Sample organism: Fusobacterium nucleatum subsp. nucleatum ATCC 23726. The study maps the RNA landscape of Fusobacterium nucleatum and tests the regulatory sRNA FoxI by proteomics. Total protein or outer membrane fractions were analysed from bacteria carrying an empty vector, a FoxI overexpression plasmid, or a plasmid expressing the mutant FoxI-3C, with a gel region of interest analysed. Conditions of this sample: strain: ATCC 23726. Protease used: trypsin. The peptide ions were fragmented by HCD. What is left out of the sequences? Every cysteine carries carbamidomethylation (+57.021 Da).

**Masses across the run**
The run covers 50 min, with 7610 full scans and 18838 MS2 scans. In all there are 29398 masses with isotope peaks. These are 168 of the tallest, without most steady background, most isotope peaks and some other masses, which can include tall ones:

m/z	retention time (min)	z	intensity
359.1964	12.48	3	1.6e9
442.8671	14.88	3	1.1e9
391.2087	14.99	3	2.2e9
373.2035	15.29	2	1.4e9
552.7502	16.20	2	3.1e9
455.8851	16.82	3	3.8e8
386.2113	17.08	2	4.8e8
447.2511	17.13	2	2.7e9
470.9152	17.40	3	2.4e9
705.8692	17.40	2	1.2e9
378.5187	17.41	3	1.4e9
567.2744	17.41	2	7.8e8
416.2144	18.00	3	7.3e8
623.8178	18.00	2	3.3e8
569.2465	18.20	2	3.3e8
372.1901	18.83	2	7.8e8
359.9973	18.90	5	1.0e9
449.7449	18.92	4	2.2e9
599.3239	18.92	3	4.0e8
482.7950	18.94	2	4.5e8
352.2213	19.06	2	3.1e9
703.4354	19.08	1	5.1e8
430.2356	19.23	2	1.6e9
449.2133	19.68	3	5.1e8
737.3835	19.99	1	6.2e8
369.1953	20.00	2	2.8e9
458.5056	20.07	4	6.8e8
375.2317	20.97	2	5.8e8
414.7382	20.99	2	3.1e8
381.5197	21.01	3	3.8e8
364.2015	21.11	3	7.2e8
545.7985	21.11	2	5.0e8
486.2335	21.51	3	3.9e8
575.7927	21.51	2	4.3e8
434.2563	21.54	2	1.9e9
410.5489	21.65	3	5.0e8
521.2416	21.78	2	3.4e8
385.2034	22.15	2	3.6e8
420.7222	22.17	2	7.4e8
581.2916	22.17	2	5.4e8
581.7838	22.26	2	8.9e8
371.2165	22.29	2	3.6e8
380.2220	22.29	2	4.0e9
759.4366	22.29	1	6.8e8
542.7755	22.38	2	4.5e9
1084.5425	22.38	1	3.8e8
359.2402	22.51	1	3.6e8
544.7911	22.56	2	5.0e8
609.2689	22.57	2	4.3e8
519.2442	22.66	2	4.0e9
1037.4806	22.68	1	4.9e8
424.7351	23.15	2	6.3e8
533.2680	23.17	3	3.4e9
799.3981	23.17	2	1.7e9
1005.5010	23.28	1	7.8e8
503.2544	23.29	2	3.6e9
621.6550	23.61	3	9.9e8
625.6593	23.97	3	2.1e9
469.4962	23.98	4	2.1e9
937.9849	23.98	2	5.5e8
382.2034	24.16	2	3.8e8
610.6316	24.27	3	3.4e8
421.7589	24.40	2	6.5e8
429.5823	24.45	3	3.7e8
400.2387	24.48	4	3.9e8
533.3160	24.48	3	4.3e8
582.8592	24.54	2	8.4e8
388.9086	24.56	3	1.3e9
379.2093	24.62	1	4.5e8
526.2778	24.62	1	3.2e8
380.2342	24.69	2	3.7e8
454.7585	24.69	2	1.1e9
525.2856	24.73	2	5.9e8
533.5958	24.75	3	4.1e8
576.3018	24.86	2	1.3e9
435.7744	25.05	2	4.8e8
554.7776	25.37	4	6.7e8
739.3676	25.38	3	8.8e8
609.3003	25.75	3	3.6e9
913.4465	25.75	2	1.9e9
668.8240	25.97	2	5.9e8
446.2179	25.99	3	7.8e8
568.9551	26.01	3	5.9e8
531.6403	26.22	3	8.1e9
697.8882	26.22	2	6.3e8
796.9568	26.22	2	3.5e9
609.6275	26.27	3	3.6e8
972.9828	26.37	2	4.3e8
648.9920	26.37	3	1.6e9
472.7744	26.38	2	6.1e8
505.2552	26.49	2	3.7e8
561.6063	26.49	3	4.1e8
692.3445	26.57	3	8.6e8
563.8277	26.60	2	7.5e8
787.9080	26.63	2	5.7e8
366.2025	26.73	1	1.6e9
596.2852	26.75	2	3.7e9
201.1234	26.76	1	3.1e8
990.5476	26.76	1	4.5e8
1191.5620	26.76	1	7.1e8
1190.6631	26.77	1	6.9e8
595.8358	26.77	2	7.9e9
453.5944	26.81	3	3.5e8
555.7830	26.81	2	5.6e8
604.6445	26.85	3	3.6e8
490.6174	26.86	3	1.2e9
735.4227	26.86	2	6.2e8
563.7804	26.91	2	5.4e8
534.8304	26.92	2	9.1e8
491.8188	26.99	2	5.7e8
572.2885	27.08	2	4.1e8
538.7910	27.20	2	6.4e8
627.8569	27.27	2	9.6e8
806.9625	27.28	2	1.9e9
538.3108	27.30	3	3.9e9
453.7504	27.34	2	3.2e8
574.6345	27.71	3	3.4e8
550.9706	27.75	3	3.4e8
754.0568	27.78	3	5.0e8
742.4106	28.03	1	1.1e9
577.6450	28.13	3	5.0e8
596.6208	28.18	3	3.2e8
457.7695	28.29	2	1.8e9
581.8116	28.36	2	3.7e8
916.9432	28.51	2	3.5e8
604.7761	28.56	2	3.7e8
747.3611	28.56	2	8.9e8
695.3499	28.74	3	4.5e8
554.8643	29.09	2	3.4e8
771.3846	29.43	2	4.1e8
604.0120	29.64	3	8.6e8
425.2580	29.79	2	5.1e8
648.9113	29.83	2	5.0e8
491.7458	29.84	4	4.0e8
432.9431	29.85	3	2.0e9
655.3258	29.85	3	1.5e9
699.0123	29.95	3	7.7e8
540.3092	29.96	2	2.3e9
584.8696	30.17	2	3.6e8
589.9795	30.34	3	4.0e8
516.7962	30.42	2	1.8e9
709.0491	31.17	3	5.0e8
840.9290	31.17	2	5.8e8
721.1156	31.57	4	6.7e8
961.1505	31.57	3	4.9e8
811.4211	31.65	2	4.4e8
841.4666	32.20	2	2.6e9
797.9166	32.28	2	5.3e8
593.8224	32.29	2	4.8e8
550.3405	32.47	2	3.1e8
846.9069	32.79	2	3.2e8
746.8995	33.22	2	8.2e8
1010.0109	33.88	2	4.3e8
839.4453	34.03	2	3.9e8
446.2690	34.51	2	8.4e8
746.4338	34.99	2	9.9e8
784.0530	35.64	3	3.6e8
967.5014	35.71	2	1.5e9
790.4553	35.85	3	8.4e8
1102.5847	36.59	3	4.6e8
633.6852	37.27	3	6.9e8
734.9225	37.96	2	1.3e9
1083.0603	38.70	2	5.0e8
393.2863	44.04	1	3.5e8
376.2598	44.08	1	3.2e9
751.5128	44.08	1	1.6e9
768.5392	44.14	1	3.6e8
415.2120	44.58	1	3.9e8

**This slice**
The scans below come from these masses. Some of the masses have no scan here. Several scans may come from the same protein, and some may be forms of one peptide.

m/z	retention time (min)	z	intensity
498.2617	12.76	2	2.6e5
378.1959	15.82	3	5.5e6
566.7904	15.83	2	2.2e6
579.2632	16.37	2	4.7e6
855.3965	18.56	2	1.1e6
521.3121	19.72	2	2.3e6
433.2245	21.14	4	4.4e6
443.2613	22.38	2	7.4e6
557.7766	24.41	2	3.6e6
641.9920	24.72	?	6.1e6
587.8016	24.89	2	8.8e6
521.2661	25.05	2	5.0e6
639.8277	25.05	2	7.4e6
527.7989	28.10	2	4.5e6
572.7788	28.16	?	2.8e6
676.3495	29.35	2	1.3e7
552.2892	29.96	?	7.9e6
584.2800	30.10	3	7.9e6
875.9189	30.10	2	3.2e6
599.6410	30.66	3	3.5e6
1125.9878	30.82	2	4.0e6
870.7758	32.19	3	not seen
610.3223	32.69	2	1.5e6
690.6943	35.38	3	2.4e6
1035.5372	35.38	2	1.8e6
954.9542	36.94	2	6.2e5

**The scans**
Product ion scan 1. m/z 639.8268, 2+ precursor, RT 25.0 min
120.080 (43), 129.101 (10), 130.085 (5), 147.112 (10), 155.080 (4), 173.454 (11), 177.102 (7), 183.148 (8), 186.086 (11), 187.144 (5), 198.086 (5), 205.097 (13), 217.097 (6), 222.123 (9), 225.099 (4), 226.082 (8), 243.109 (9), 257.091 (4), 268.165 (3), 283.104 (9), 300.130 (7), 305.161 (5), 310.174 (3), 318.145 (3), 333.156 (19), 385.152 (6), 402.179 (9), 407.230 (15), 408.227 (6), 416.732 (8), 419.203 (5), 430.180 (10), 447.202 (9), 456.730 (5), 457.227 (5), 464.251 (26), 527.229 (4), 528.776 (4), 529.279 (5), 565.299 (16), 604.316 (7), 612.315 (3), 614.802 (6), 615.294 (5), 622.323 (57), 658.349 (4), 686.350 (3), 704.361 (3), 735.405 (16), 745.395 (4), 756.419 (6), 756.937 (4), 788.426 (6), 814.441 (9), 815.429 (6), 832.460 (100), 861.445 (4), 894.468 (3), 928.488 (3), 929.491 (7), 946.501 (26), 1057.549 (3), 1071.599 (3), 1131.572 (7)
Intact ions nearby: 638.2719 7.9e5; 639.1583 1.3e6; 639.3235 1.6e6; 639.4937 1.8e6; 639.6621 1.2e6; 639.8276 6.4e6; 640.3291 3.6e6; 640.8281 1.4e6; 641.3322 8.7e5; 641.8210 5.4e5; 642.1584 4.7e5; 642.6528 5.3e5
Best hit: FGQNPIGTGPYK
Probability: 99%
From: ABC transporter, substrate-binding protein, family 5 (oppA3, D5RBV3)
What each peak is: 120.08 [imm F], 129.10 [y1-H2O], 130.09 [y1-NH3], 147.11 [y1], 155.08 [int GP], 177.10 [a2], 186.09 [int GQ], 205.10 [b2], 243.11 [int QN], 268.17 [int PIG], 300.13 [int GQN], 305.16 [a3], 310.17 [y2], 318.15 [int GPY], 333.16 [b3], 407.23 [y3], 416.73 [y8²⁺], 419.20 [a4], 447.20 [b4], 464.25 [y4], 527.23 [b5-NH3], 528.78 [y10-H2O²⁺], 529.28 [y10-H2O²⁺ M+1], 565.30 [y5], 604.32 [y6-H2O], 622.32 [y6], 735.41 [y7], 814.44 [y8-H2O], 815.43 [y8-NH3], 832.46 [y8], 928.49 [y9-H2O], 946.50 [y9], 1131.57 [y11]

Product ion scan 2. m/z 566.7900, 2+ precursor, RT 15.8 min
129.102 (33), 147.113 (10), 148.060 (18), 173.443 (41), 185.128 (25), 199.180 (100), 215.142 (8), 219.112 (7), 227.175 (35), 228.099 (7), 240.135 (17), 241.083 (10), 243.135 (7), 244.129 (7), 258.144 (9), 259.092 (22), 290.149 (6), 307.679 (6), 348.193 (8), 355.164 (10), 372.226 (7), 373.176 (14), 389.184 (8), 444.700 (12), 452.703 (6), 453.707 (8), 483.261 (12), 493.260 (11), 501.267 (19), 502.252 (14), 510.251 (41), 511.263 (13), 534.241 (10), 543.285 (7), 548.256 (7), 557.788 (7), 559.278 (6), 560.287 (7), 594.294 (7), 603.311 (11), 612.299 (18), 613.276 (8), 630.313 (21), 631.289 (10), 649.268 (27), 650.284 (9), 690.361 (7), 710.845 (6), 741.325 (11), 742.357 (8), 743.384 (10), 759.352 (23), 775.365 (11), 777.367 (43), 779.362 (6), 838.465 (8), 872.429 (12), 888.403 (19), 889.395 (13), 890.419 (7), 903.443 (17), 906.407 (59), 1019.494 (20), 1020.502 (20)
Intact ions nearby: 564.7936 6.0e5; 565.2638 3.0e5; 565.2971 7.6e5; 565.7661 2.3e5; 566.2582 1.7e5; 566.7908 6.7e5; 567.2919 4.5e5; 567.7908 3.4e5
Best hit: ILEKDKEEE
Probability: 99%
From: HlyC/CorC family transporter (HMPREF0397_0525, D5RBE0)
What each peak is: 148.06 [y1], 199.18 [a2], 227.18 [b2], 240.14 [int EK-H2O], 243.14 [int LE], 244.13 [int KD], 258.14 [int EK], 259.09 [y2-H2O], 372.23 [int KDK], 389.18 [y6²⁺], 444.70 [y7-H2O²⁺], 453.71 [y7²⁺], 493.26 [b8²⁺], 501.27 [int EKDK], 510.25 [y8²⁺], 534.24 [y4], 557.79 [precursor-H2O²⁺], 649.27 [y5], 759.35 [y6-H2O], 777.37 [y6], 838.47 [b7-H2O], 888.40 [y7-H2O], 889.40 [y7-NH3], 906.41 [y7], 1019.49 [y8], 1020.50 [y8 M+1]

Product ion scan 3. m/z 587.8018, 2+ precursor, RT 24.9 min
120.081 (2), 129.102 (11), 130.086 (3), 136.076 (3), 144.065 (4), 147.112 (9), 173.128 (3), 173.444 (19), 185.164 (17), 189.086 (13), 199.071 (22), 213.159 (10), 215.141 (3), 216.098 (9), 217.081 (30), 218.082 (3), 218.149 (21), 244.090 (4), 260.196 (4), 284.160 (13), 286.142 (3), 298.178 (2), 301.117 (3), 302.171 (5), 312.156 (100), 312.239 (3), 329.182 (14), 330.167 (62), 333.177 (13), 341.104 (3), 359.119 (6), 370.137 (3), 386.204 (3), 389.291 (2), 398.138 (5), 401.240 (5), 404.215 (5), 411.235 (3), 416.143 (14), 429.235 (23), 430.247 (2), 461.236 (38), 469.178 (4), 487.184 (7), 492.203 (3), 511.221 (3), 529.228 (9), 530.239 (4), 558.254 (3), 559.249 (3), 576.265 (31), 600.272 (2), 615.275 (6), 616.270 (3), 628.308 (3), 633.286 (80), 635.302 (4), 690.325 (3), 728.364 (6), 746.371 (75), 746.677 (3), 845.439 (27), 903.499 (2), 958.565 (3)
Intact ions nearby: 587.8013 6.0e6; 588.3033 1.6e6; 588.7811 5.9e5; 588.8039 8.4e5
Best hit: DTLVIGN(deam)GADAK
Probability: 99%
From: ABC transporter, substrate-binding protein, family 5 (oppA3, D5RBV3)
What each peak is: 129.10 [y1-H2O], 130.09 [y1-NH3], 147.11 [y1], 185.16 [int LV-CO], 189.09 [a2], 199.07 [b2-H2O], 213.16 [int LV], 215.14 [int TL], 217.08 [b2], 218.15 [y2], 286.14 [int IGN(deam)], 301.12 [int GN(deam)GA], 302.17 [a3], 312.16 [b3-H2O], 330.17 [b3], 333.18 [y3], 359.12 [int N(deam)GAD], 386.20 [y4-H2O], 401.24 [a4], 404.22 [y4], 429.24 [b4], 461.24 [y5], 558.25 [y6-H2O], 576.27 [y6], 615.28 [y7-H2O], 633.29 [y7], 728.36 [y8-H2O], 746.37 [y8], 845.44 [y9]

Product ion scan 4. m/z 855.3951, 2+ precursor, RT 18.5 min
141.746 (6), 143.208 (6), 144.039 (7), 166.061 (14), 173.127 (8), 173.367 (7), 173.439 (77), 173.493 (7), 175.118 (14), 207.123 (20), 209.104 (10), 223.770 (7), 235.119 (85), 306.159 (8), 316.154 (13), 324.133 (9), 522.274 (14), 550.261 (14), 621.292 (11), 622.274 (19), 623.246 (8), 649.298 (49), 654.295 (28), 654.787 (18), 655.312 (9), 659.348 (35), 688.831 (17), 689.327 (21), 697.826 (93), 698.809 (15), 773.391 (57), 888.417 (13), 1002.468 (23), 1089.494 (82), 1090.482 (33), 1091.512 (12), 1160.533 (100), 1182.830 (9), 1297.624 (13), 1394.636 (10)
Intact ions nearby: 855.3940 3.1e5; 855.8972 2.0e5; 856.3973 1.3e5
Best hit: SLDPHASNDNPSSNVR
Probability: 99%
From: ABC transporter, substrate-binding protein, family 5 (oppA3, D5RBV3)
What each peak is: 173.13 [a2], 175.12 [y1], 207.12 [int PH-CO], 209.10 [int HA], 235.12 [int PH], 306.16 [int PHA], 316.15 [b3], 550.26 [b5], 621.29 [b6], 649.30 [y12²⁺], 659.35 [y6], 688.83 [y13-H2O²⁺], 689.33 [y13-H2O²⁺ M+1], 697.83 [y13²⁺], 773.39 [y7], 888.42 [y8], 1002.47 [y9], 1089.49 [y10], 1160.53 [y11], 1394.64 [y13]

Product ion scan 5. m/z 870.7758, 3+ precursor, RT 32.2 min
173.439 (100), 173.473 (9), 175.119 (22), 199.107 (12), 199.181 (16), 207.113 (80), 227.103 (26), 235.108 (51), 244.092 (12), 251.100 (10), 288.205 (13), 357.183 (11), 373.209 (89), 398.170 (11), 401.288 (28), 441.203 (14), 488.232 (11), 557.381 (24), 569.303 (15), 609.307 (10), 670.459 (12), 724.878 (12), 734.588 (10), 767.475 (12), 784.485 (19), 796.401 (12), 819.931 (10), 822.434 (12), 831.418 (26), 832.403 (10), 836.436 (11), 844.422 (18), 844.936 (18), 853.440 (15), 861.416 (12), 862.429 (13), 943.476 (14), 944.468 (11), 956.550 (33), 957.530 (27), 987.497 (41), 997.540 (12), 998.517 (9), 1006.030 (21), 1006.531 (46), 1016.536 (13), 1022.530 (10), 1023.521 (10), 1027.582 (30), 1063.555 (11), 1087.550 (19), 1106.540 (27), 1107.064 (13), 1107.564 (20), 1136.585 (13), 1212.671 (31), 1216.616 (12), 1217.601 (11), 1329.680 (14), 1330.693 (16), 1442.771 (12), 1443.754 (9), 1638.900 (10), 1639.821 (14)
Best hit: SFYSNPEVDKLLEAGKTELDPEK isolated at M+1
Probability: 65%
Close rivals: SFYSN(deam)PEVDKLLEAGKTELDPEK (35%)
From: ABC transporter, substrate-binding protein, family 5 (oppA3, D5RBV3)
What each peak is, taking the likeliest candidate: 207.11 [a2], 235.11 [b2], 373.21 [y3], 398.17 [b3], 488.23 [y4], 831.42 [y7], 997.54 [y18-NH3²⁺], 998.52 [y9-H2O], 1006.03 [y18²⁺], 1006.53 [y18²⁺ M+1], 1016.54 [y9], 1087.55 [y10], 1216.62 [y11], 1329.68 [y12], 1330.69 [y12 M+1], 1442.77 [y13]

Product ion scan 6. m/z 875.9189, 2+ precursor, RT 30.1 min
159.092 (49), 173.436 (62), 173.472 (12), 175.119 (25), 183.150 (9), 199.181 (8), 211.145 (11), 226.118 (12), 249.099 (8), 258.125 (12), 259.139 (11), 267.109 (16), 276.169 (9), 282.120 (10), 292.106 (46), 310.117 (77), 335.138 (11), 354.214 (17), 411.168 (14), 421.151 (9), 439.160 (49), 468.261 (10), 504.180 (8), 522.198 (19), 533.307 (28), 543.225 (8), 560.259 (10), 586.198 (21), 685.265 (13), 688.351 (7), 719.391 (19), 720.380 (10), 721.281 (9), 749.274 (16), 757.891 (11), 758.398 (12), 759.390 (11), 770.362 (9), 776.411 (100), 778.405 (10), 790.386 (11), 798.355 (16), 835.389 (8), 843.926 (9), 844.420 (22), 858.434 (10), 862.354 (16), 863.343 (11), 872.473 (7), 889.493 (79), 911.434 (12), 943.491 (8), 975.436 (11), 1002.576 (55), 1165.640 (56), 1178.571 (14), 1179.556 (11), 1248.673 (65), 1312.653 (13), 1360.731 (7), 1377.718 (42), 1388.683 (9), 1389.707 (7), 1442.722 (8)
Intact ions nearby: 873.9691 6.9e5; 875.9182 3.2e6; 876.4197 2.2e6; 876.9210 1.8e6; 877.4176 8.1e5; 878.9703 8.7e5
Best hit: GDHEM(ox)YLLGWGTVTR
Probability: 99%
From: ABC transporter, substrate-binding protein, family 5 (oppA3, D5RBV3)
What each peak is: 159.09 [imm W], 175.12 [y1], 249.10 [int HE-H2O], 259.14 [y2-NH3], 267.11 [int HE], 276.17 [y2], 282.12 [a3], 292.11 [b3-H2O], 310.12 [b3], 411.17 [a4], 421.15 [b4-H2O], 439.16 [b4], 522.20 [b5-CH4SO], 533.31 [y5], 586.20 [b5], 685.27 [b6-CH4SO], 719.39 [y6], 749.27 [b6], 758.40 [y7-H2O], 759.39 [y7-NH3], 776.41 [y7], 843.93 [precursor-CH4SO²⁺], 862.35 [b7], 872.47 [y8-NH3], 889.49 [y8], 911.43 [b8-CH4SO], 975.44 [b8], 1002.58 [y9], 1165.64 [y10], 1377.72 [y12-CH4SO]

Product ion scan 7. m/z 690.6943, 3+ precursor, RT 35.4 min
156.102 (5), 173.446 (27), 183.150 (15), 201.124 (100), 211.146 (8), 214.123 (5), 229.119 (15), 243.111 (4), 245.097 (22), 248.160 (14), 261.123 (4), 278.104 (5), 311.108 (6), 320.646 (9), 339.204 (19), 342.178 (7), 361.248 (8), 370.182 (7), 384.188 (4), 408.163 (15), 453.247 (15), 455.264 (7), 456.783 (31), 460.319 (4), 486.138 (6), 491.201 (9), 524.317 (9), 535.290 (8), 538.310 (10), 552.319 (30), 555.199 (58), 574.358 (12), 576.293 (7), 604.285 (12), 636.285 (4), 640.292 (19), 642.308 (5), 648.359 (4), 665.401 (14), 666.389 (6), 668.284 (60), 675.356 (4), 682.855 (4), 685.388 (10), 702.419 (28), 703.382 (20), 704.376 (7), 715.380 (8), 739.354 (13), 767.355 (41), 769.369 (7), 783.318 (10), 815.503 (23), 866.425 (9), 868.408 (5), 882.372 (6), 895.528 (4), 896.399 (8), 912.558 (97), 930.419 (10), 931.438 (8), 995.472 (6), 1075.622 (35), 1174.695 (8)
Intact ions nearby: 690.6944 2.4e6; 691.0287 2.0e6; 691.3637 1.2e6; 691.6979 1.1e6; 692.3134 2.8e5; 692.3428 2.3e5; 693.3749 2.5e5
Best hit: DIPM(ox)YM(ox)IVYPLQNVITK
Probability: 99%
From: ABC transporter, substrate-binding protein, family 5 (oppA3, D5RBV3)
What each peak is: 183.15 [int IP-CO], 201.12 [a2], 211.15 [int IP], 229.12 [b2], 243.11 [int QN], 245.10 [int PM(ox)], 248.16 [y2], 261.12 [int YP], 311.11 [int M(ox)Y], 339.20 [int PLQ], 342.18 [int QNV], 361.25 [y3], 408.16 [int PM(ox)Y], 453.25 [int PLQN], 455.26 [int LQNV], 456.78 [y8²⁺], 460.32 [y4], 538.31 [y9²⁺], 552.32 [int PLQNV], 555.20 [int PM(ox)YM(ox)], 574.36 [y5], 636.29 [b5], 665.40 [int PLQNVI], 668.28 [int PM(ox)YM(ox)I], 685.39 [y6-NH3], 702.42 [y6], 767.36 [int PM(ox)YM(ox)IV], 783.32 [b6], 815.50 [y7], 895.53 [y8-NH3], 896.40 [b7], 912.56 [y8], 995.47 [b8], 1075.62 [y9], 1174.70 [y10]

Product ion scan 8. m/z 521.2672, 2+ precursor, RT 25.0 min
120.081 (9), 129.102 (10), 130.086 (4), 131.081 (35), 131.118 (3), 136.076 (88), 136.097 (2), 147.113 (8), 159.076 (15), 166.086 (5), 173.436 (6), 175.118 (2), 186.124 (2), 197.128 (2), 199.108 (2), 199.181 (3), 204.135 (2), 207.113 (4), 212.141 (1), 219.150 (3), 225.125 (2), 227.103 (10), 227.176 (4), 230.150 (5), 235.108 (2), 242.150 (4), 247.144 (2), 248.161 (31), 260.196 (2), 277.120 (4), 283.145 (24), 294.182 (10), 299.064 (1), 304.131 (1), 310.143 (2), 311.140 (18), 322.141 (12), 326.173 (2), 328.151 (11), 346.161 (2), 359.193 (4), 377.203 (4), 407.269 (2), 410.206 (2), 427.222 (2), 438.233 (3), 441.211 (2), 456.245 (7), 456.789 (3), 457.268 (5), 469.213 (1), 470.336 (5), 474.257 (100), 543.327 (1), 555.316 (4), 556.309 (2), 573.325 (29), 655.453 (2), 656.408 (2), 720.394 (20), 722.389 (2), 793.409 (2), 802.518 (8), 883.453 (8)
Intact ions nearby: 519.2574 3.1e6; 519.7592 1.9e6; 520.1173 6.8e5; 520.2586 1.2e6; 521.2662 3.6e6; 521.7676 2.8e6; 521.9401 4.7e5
Best hit: SAYFVPETK
Probability: 99%
From: HlyC/CorC family transporter (HMPREF0397_0525, D5RBE0)
What each peak is: 120.08 [imm F], 129.10 [y1-H2O], 130.09 [y1-NH3], 131.08 [a2], 136.08 [imm Y], 147.11 [y1], 159.08 [b2], 197.13 [int VP], 199.11 [int PE-CO], 207.11 [int AY-CO], 219.15 [int FV-CO], 227.10 [int PE], 230.15 [y2-H2O], 235.11 [int AY], 247.14 [int FV], 248.16 [y2], 283.15 [int YF-CO], 304.13 [b3-H2O], 310.14 [int PET-H2O], 311.14 [int YF], 322.14 [b3], 326.17 [int VPE], 328.15 [int PET], 359.19 [y3-H2O], 377.20 [y3], 410.21 [int YFV], 427.22 [int VPET], 441.21 [a4], 456.25 [y4-H2O], 469.21 [b4], 474.26 [y4], 555.32 [y5-H2O], 573.33 [y5], 720.39 [y6], 883.45 [y7]

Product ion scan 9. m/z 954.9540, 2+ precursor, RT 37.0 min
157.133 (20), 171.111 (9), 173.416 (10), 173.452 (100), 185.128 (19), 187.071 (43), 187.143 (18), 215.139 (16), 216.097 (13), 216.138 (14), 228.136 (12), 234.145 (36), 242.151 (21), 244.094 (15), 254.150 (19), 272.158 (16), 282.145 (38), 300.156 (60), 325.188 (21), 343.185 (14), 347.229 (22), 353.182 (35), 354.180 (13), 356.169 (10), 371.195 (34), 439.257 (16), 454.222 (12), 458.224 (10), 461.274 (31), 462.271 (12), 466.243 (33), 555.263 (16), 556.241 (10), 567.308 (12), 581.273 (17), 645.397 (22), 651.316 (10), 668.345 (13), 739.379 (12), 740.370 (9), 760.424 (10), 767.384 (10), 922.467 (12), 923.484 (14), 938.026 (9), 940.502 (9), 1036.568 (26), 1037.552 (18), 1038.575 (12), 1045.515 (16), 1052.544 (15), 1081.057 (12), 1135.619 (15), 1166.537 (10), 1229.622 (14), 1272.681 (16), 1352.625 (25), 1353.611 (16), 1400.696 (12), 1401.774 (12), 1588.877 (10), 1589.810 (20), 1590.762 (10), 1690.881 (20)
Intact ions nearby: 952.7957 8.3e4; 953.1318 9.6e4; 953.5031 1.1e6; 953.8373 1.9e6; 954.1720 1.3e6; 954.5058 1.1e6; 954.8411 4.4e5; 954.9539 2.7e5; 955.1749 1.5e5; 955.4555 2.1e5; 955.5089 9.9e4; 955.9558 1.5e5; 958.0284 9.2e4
Best hit: TINEVWDEIIDN(deam)GFSR
Probability: 80%
From: HlyC/CorC family transporter (HMPREF0397_0525, D5RBE0), if the peptide is right
What each peak is: 187.14 [a2], 215.14 [b2], 458.22 [b4], 466.24 [y4], 581.27 [y5], 922.47 [y8], 1166.54 [y10], 1352.63 [y11]

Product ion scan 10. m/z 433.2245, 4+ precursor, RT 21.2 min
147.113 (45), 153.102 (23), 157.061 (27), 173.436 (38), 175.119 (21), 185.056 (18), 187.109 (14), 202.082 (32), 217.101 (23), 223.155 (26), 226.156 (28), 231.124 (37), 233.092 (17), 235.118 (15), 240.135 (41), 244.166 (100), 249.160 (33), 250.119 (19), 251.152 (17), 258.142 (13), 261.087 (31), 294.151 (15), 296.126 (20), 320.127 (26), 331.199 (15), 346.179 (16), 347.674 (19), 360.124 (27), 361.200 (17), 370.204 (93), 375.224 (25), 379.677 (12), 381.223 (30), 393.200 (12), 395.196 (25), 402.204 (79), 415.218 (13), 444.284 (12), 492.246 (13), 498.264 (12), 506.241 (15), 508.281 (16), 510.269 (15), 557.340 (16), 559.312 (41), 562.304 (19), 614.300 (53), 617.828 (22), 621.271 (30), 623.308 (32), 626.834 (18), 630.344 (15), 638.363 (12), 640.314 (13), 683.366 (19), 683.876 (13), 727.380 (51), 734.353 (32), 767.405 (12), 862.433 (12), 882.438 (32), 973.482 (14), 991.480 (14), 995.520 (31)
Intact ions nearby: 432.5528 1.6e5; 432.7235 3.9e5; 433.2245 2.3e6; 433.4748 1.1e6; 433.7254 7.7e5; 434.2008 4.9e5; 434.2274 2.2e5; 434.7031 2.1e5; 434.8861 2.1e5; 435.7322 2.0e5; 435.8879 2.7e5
Best hit: SNYLEKLDEEKHPK
Probability: 98%
From: HlyC/CorC family transporter (HMPREF0397_0525, D5RBE0)
What each peak is: 147.11 [y1], 185.06 [b2-NH3], 202.08 [b2], 226.16 [y2-H2O], 244.17 [y2], 381.22 [y3], 498.26 [y8²⁺], 510.27 [y12³⁺], 562.30 [y9²⁺], 617.83 [y10-H2O²⁺], 626.83 [y10²⁺], 638.36 [y5], 683.37 [y11²⁺], 767.41 [y6], 882.44 [y7], 995.52 [y8]

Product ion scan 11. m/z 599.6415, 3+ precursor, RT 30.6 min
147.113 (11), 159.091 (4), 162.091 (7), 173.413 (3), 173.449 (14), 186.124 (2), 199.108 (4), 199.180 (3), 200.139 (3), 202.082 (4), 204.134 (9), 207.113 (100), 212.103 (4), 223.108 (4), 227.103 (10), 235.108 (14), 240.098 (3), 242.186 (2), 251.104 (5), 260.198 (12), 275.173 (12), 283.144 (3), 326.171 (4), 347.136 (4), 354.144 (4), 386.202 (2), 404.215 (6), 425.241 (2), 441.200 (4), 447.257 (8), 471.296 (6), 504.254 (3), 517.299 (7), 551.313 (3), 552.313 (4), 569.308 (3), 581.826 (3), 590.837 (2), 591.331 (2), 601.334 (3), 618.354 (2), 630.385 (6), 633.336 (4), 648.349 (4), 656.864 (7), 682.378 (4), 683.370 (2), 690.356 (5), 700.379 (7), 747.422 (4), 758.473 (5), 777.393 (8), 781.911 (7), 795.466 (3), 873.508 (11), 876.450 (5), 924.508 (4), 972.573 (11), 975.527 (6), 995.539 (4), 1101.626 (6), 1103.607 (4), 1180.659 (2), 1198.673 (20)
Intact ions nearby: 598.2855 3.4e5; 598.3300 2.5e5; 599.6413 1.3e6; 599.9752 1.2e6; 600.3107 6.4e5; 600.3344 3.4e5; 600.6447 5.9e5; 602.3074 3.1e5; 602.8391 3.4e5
Best hit: SFYSNPEVDKLLEAGK
Probability: 99%
From: ABC transporter, substrate-binding protein, family 5 (oppA3, D5RBV3)
What each peak is: 147.11 [y1], 186.12 [y2-H2O], 199.11 [int PE-CO], 202.08 [int SN], 204.13 [y2], 207.11 [a2], 212.10 [int NP], 223.11 [int YS-CO], 227.10 [int PE], 235.11 [b2], 242.19 [int KL], 251.10 [int YS], 275.17 [y3], 326.17 [int PEV], 386.20 [y4-H2O], 404.22 [y4], 441.20 [int PEVD], 517.30 [y5], 551.31 [y10²⁺], 590.84 [y11-H2O²⁺], 591.33 [y11-NH3²⁺], 630.39 [y6], 648.35 [y12-NH3²⁺], 656.86 [y12²⁺], 682.38 [int PEVDKL], 700.38 [y13²⁺], 758.47 [y7], 781.91 [y14²⁺], 873.51 [y8], 972.57 [y9], 1101.63 [y10], 1180.66 [y11-H2O], 1198.67 [y11]

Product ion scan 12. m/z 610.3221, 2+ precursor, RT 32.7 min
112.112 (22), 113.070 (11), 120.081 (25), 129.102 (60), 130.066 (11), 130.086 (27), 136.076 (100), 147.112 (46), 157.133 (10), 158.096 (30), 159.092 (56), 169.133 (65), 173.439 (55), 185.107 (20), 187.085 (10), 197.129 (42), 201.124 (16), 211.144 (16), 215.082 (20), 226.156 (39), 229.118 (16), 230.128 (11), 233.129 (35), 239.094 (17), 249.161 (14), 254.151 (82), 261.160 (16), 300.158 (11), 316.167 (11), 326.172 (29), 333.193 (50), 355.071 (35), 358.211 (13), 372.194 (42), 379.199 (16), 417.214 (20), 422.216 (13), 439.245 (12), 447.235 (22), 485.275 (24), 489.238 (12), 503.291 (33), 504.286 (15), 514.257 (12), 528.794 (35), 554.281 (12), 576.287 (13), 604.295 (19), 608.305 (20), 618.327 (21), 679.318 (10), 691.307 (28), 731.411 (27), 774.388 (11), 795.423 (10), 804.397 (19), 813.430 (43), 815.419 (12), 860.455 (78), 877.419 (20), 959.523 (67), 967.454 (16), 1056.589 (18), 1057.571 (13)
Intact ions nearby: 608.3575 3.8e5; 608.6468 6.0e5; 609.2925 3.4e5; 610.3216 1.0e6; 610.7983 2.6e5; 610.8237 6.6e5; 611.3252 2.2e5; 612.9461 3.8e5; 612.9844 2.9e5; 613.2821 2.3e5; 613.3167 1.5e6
Best hit: YPVEIDGLWK
Probability: 99%
From: MORN repeat protein (HMPREF0397_0213, D5RAH8)
What each peak is: 129.10 [y1-H2O], 130.09 [y1-NH3], 136.08 [imm Y], 147.11 [y1], 159.09 [imm W], 233.13 [a2], 316.17 [y2-NH3], 326.17 [int PVE], 333.19 [y2], 422.22 [y7-NH3²⁺], 489.24 [b4], 503.29 [y4], 528.79 [y9²⁺], 554.28 [int PVEID], 618.33 [y5], 731.41 [y6], 860.46 [y7], 959.52 [y8], 1056.59 [y9]

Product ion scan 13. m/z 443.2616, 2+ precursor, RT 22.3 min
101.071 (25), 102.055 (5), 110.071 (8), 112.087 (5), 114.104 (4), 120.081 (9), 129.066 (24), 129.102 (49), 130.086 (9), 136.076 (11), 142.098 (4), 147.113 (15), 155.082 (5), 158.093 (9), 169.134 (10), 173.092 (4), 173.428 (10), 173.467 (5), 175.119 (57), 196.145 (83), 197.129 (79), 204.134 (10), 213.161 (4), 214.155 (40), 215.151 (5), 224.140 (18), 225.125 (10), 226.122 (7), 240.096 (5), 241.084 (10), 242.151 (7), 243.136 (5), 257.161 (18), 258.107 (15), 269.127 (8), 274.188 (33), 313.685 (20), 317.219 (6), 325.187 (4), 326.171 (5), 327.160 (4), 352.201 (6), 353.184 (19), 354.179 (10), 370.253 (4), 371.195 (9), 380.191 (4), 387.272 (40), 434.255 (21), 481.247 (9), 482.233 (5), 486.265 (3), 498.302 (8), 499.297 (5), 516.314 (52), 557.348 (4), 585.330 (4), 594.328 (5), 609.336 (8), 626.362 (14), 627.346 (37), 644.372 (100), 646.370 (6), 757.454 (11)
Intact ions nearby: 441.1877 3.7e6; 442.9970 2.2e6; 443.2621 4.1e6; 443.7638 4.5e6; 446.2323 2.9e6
Best hit: QIQEIVR
Probability: 99%
From: ABC transporter, substrate-binding protein, family 5 (oppA3, D5RBV3)
What each peak is: 101.07 [a1], 102.06 [imm E], 112.09 [imm R-NH3], 158.09 [y1-NH3], 175.12 [y1], 213.16 [int IV], 214.16 [a2], 224.14 [b2-H2O], 225.13 [b2-NH3], 240.10 [int QE-H2O], 242.15 [b2], 243.14 [int EI], 257.16 [y2-NH3], 258.11 [int QE], 274.19 [y2], 313.69 [y5-H2O²⁺], 352.20 [b3-H2O], 353.18 [b3-NH3], 371.20 [int IQE], 387.27 [y3], 434.26 [precursor-H2O²⁺], 481.25 [b4-H2O], 498.30 [y4-H2O], 516.31 [y4], 594.33 [b5-H2O], 626.36 [y5-H2O], 627.35 [y5-NH3], 644.37 [y5], 757.45 [y6]

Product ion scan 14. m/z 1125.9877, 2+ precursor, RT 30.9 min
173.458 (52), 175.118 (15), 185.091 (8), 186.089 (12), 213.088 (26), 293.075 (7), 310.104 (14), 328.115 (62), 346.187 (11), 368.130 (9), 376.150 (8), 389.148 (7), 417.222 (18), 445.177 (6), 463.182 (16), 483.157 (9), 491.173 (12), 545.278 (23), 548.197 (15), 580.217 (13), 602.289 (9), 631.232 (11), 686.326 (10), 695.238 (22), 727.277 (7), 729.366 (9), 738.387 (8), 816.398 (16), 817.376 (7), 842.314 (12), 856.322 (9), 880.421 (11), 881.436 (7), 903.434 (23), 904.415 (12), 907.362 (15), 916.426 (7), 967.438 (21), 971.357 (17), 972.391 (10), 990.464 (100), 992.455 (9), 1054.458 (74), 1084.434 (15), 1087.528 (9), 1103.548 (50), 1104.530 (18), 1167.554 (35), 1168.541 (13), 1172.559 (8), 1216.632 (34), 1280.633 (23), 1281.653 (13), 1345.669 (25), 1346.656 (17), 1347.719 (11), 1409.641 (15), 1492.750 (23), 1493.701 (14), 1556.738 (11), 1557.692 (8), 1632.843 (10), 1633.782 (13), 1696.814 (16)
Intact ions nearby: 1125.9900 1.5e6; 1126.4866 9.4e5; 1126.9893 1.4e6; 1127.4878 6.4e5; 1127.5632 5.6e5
Best hit: DPDYGM(ox)FELISSSTM(ox)GAAGNR
Probability: 98%
From: ABC transporter, substrate-binding protein, family 5 (oppA3, D5RBV3)
What each peak is: 175.12 [y1], 185.09 [a2], 213.09 [b2], 310.10 [b3-H2O], 328.12 [b3], 346.19 [y3], 368.13 [int YGM(ox)], 376.15 [int PDY], 417.22 [y4], 463.18 [a4], 483.16 [int DYGM(ox)], 491.17 [b4], 545.28 [y6], 548.20 [b5], 695.24 [b6], 727.28 [int PDYGM(ox)F], 729.37 [y8-CH4SO], 816.40 [y9-CH4SO], 842.31 [b7], 903.43 [y10-CH4SO], 967.44 [y10], 971.36 [b8], 990.46 [y11-CH4SO], 1054.46 [y11], 1084.43 [b9], 1103.55 [y12-CH4SO], 1167.55 [y12], 1216.63 [y13-CH4SO], 1280.63 [y13], 1345.67 [y14-CH4SO], 1492.75 [y15-CH4SO], 1556.74 [y15], 1696.81 [y17-CH4SO]

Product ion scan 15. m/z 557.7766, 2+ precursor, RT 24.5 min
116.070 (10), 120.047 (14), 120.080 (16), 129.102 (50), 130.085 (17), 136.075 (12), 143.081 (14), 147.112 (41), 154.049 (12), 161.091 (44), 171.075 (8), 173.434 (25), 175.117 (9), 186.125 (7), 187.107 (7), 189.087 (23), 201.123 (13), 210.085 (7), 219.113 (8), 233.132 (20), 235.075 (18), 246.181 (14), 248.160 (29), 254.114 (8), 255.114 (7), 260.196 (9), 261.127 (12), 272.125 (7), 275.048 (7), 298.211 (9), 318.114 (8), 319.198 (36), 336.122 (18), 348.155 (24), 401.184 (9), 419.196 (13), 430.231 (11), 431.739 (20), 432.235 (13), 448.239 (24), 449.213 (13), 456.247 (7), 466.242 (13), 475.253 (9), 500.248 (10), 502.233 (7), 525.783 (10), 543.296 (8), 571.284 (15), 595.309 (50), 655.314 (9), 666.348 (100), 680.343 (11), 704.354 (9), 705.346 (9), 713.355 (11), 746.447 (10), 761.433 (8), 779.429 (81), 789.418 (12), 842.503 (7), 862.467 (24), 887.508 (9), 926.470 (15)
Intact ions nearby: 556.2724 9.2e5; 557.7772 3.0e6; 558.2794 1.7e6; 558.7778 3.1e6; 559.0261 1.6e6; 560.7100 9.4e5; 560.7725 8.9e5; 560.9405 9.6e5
Best hit: TSM(ox)LAFEATK
Probability: 99%
From: HlyC/CorC family transporter (HMPREF0397_0525, D5RBE0)
What each peak is: 120.08 [imm F], 129.10 [y1-H2O], 130.09 [y1-NH3], 147.11 [y1], 161.09 [a2], 171.08 [b2-H2O], 189.09 [b2], 219.11 [int AF], 233.13 [int M(ox)L-CO], 235.08 [int SM(ox)], 248.16 [y2], 261.13 [int M(ox)L], 272.13 [b3-CH4SO], 318.11 [b3-H2O], 319.20 [y3], 336.12 [b3], 348.16 [int AFE], 419.20 [int SM(ox)LA], 430.23 [y4-H2O], 448.24 [y4], 449.21 [b4], 456.25 [b5-CH4SO], 502.23 [b5-H2O], 595.31 [y5], 666.35 [y6], 779.43 [y7], 862.47 [y8-CH4SO], 926.47 [y8]

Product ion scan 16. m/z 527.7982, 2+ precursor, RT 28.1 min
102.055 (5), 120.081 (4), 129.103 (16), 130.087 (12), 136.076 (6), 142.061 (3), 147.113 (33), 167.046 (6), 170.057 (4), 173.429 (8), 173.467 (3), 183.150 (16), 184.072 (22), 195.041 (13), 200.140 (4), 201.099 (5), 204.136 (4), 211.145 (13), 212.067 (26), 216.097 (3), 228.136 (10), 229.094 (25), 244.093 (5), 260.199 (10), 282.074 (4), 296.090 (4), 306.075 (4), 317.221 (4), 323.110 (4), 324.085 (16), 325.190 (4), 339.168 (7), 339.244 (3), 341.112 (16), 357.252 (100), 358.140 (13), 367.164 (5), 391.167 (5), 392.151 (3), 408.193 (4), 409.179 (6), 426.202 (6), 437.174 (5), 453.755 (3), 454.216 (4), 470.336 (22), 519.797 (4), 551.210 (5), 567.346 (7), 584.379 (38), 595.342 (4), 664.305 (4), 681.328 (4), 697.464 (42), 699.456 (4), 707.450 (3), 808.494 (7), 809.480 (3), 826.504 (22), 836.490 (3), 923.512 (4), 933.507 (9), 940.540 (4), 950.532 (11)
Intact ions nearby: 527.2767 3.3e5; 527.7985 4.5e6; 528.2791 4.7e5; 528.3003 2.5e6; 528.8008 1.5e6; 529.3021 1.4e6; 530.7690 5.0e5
Best hit: NNELNLPIK
Probability: 99%
From: HlyC/CorC family transporter (HMPREF0397_0525, D5RBE0)
What each peak is: 102.06 [imm E], 129.10 [y1-H2O], 130.09 [y1-NH3], 147.11 [y1], 183.15 [int LP-CO], 200.14 [int LN-CO], 201.10 [a2], 211.15 [int LP], 212.07 [b2-NH3], 216.10 [int NE-CO], 228.14 [int LN], 229.09 [b2], 244.09 [int NE], 260.20 [y2], 325.19 [int NLP], 341.11 [b3-NH3], 357.25 [y3], 358.14 [b3], 470.34 [y4], 567.35 [y5-NH3], 584.38 [y5], 681.33 [b6-NH3], 697.46 [y6], 808.49 [y7-H2O], 809.48 [y7-NH3], 826.50 [y7], 940.54 [y8]

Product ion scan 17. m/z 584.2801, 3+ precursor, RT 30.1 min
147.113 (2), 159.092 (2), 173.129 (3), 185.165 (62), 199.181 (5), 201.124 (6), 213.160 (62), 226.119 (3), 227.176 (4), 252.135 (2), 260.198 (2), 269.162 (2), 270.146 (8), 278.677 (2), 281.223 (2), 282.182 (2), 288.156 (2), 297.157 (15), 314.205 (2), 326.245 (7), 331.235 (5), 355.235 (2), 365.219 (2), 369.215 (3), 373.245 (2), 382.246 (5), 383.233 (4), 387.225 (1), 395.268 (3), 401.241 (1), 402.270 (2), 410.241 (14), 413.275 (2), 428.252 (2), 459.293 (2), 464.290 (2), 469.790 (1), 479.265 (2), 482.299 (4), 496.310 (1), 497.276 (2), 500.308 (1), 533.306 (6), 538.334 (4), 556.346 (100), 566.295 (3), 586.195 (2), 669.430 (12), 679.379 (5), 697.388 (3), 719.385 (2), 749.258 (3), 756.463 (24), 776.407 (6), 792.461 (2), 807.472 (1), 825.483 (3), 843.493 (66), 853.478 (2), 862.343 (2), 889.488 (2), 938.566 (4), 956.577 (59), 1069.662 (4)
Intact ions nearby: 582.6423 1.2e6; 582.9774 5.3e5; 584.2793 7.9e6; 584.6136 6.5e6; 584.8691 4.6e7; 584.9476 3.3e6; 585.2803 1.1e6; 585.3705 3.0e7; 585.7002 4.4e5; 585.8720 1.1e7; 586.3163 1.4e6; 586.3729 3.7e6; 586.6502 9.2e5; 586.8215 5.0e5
Same neutral mass as scan 6, at another charge and at about the same time. Shared peaks include scan 6's b5, b6, b7, y5, y6, y7 and y8.
Best hit: GDHEM(ox)YLLGWGTVTR
Probability: 90%
From: ABC transporter, substrate-binding protein, family 5 (oppA3, D5RBV3)
What each peak is: 159.09 [imm W], 533.31 [y5], 586.20 [b5], 719.39 [y6], 749.26 [b6], 776.41 [y7], 862.34 [b7], 889.49 [y8]
Likely interfering peptide: VLLSSIPGAAIK, charge 2, m/z 584.87; its peaks: 147.11 [y1], 213.16 [b2], 260.20 [y2], 326.25 [b3], 331.24 [y3], 402.27 [y4], 413.28 [b4], 459.29 [y5], 500.31 [b5], 556.35 [y6], 669.43 [y7], 756.46 [y8], 843.49 [y9], 956.58 [y10], 1069.66 [y11]

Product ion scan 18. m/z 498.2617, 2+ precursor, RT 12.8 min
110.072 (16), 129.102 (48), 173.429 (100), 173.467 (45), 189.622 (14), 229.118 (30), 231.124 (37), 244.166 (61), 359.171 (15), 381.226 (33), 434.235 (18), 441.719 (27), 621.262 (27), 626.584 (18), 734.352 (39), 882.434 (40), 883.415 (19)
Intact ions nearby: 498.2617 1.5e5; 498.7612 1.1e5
Against scan 10, this peptide measures about 734.36 Da lighter. The peaks in common include scan 10's y2, y3 and y7.
Best hit: LDEEKHPK
Probability: 85%
From: HlyC/CorC family transporter (HMPREF0397_0525, D5RBE0)
What each peak is: 110.07 [imm H], 129.10 [y1-H2O], 229.12 [b2], 244.17 [y2], 381.23 [y3], 441.72 [y7²⁺], 734.35 [b6-H2O], 882.43 [y7]

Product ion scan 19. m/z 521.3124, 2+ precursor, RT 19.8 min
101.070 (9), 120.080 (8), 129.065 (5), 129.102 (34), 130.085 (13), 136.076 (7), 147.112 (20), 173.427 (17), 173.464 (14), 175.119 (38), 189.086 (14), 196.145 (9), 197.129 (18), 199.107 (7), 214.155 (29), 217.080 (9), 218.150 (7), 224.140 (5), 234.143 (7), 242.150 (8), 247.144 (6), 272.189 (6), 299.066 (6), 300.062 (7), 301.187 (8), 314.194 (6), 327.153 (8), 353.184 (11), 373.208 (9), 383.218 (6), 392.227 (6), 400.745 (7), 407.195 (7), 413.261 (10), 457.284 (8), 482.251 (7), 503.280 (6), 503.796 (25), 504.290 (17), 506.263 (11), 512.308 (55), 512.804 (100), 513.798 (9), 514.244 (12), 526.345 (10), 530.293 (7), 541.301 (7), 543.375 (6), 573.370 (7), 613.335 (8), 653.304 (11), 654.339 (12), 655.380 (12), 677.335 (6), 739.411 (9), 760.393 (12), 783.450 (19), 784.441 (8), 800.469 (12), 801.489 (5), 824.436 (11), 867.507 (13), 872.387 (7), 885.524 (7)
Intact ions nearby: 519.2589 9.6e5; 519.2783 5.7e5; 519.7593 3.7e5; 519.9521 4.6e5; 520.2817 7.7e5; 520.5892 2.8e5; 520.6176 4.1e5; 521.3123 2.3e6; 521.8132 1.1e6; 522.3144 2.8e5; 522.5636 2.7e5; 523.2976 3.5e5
Compared with scan 13, the neutral mass is about 156.10 Da heavier. The peaks in common include that scan's b2 and y1. Moved by the same mass: that scan's y3 to 543.38 (y4 here), y5 to 800.47 (y6 here).
Best hit: QIQEIVRR
Probability: 85%
From: ABC transporter, substrate-binding protein, family 5 (oppA3, D5RBV3)
What each peak is: 101.07 [a1], 175.12 [y1], 214.16 [a2], 224.14 [b2-H2O], 242.15 [b2], 272.19 [y4²⁺], 314.19 [y2-NH3], 353.18 [b3-NH3], 392.23 [y6-NH3²⁺], 400.75 [y6²⁺], 413.26 [y3-NH3], 457.28 [y7²⁺], 512.31 [precursor-H2O²⁺], 512.80 [precursor-NH3²⁺], 526.35 [y4-NH3], 543.38 [y4], 655.38 [y5-NH3], 783.45 [y6-NH3], 800.47 [y6], 867.51 [b7]

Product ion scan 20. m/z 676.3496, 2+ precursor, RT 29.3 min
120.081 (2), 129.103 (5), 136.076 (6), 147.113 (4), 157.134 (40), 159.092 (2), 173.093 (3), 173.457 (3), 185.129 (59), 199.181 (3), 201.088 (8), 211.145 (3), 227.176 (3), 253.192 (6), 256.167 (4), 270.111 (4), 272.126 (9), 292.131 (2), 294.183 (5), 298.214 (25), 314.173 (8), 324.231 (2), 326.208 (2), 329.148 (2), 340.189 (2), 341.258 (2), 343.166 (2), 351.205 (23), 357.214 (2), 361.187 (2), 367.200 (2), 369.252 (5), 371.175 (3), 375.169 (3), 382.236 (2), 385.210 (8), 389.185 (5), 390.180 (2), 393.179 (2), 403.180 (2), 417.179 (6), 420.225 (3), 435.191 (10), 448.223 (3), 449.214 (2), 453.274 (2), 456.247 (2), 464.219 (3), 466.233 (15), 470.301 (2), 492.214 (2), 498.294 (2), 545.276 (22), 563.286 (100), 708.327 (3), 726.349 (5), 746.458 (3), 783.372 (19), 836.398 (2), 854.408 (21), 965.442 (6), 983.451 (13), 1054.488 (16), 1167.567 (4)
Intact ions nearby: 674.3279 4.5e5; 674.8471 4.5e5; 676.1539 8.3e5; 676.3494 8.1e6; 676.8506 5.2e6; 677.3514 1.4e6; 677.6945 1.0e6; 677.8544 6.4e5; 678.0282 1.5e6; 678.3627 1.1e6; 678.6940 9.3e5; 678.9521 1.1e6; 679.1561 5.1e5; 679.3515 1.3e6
Best hit: ALLAEAGYPN(deam)GFK
Probability: 99%
From: ABC transporter, substrate-binding protein, family 5 (oppA3, D5RBV3)
What each peak is: 120.08 [imm F], 129.10 [y1-H2O], 136.08 [imm Y], 147.11 [y1], 157.13 [a2], 173.09 [int AE-CO], 185.13 [b2], 199.18 [int LL-CO], 201.09 [int AE], 227.18 [int LL], 270.11 [int PN(deam)G], 272.13 [int AEA], 292.13 [int AGY], 294.18 [y2], 298.21 [b3], 314.17 [int LAE], 329.15 [int AEAG], 341.26 [a4], 351.21 [y3], 369.25 [b4], 385.21 [int LAEA], 389.19 [int AGYP], 417.18 [int PN(deam)GF], 448.22 [y4-H2O], 466.23 [y4], 470.30 [a5], 498.29 [b5], 563.29 [y5], 726.35 [y6], 783.37 [y7], 854.41 [y8], 965.44 [y9-H2O], 983.45 [y9], 1054.49 [y10], 1167.57 [y11]

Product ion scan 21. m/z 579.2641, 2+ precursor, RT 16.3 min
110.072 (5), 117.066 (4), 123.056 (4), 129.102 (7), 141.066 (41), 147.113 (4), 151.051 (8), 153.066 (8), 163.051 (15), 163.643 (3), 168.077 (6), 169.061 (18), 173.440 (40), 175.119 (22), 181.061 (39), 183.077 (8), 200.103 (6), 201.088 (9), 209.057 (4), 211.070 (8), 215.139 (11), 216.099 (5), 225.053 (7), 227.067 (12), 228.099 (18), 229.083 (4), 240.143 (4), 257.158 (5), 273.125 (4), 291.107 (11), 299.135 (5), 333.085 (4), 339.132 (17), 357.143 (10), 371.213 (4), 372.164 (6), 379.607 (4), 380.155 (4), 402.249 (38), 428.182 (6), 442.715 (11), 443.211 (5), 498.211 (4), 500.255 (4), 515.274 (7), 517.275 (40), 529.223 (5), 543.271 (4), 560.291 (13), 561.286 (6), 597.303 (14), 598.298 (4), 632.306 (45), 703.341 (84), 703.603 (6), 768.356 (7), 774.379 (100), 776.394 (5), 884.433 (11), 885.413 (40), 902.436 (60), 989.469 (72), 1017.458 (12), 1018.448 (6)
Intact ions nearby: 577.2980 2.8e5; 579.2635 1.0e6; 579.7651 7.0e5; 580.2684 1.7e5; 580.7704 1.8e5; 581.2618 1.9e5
Best hit: none found

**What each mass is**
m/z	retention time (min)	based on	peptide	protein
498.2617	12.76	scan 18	LDEEKHPK	HlyC/CorC family transporter (D5RBE0)
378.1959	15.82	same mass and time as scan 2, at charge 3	ILEKDKEEE	HlyC/CorC family transporter (D5RBE0)
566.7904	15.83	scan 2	ILEKDKEEE	HlyC/CorC family transporter (D5RBE0)
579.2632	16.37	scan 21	unknown	-
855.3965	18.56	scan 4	SLDPHASNDNPSSNVR	oppA3
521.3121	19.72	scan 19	QIQEIVRR	oppA3
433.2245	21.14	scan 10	SNYLEKLDEEKHPK	HlyC/CorC family transporter (D5RBE0)
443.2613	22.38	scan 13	QIQEIVR	oppA3
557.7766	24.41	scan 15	TSM(ox)LAFEATK	HlyC/CorC family transporter (D5RBE0)
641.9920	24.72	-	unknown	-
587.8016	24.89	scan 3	DTLVIGN(deam)GADAK	oppA3
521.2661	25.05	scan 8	SAYFVPETK	HlyC/CorC family transporter (D5RBE0)
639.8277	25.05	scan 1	FGQNPIGTGPYK	oppA3
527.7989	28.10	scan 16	NNELNLPIK	HlyC/CorC family transporter (D5RBE0)
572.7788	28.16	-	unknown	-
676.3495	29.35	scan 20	ALLAEAGYPN(deam)GFK	oppA3
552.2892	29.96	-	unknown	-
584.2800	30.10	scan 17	GDHEM(ox)YLLGWGTVTR	oppA3
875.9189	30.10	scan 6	GDHEM(ox)YLLGWGTVTR	oppA3
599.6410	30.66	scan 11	SFYSNPEVDKLLEAGK	oppA3
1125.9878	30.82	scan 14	DPDYGM(ox)FELISSSTM(ox)GAAGNR	oppA3
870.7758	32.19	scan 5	SFYSNPEVDKLLEAGKTELDPEK isolated at M+1 (uncertain)	oppA3
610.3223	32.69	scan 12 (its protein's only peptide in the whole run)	YPVEIDGLWK	MORN repeat protein (D5RAH8) (rests on one peptide)
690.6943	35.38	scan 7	DIPM(ox)YM(ox)IVYPLQNVITK	oppA3
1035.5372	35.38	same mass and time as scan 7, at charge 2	DIPM(ox)YM(ox)IVYPLQNVITK	oppA3
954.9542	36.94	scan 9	TINEVWDEIIDN(deam)GFSR (uncertain)	HlyC/CorC family transporter (D5RBE0), if the peptide is right

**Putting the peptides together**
- Scans 1, 3, 4, 5, 6, 7, 11, 13, 14, 17, 19 and 20: 11 peptides of ABC transporter, substrate-binding protein, family 5 (oppA3, D5RBV3). These scans cover residues 38-65, 184-195, 341-353, 399-457 and 464-488 of its 511 residues.
- Scans 2, 8, 10, 15, 16 and 18: 6 peptides of HlyC/CorC family transporter (HMPREF0397_0525, D5RBE0). These scans cover residues 22-35, 203-212, 254-262, 267-275 and 408-416 of its 416 residues. Scan 9 may belong here too.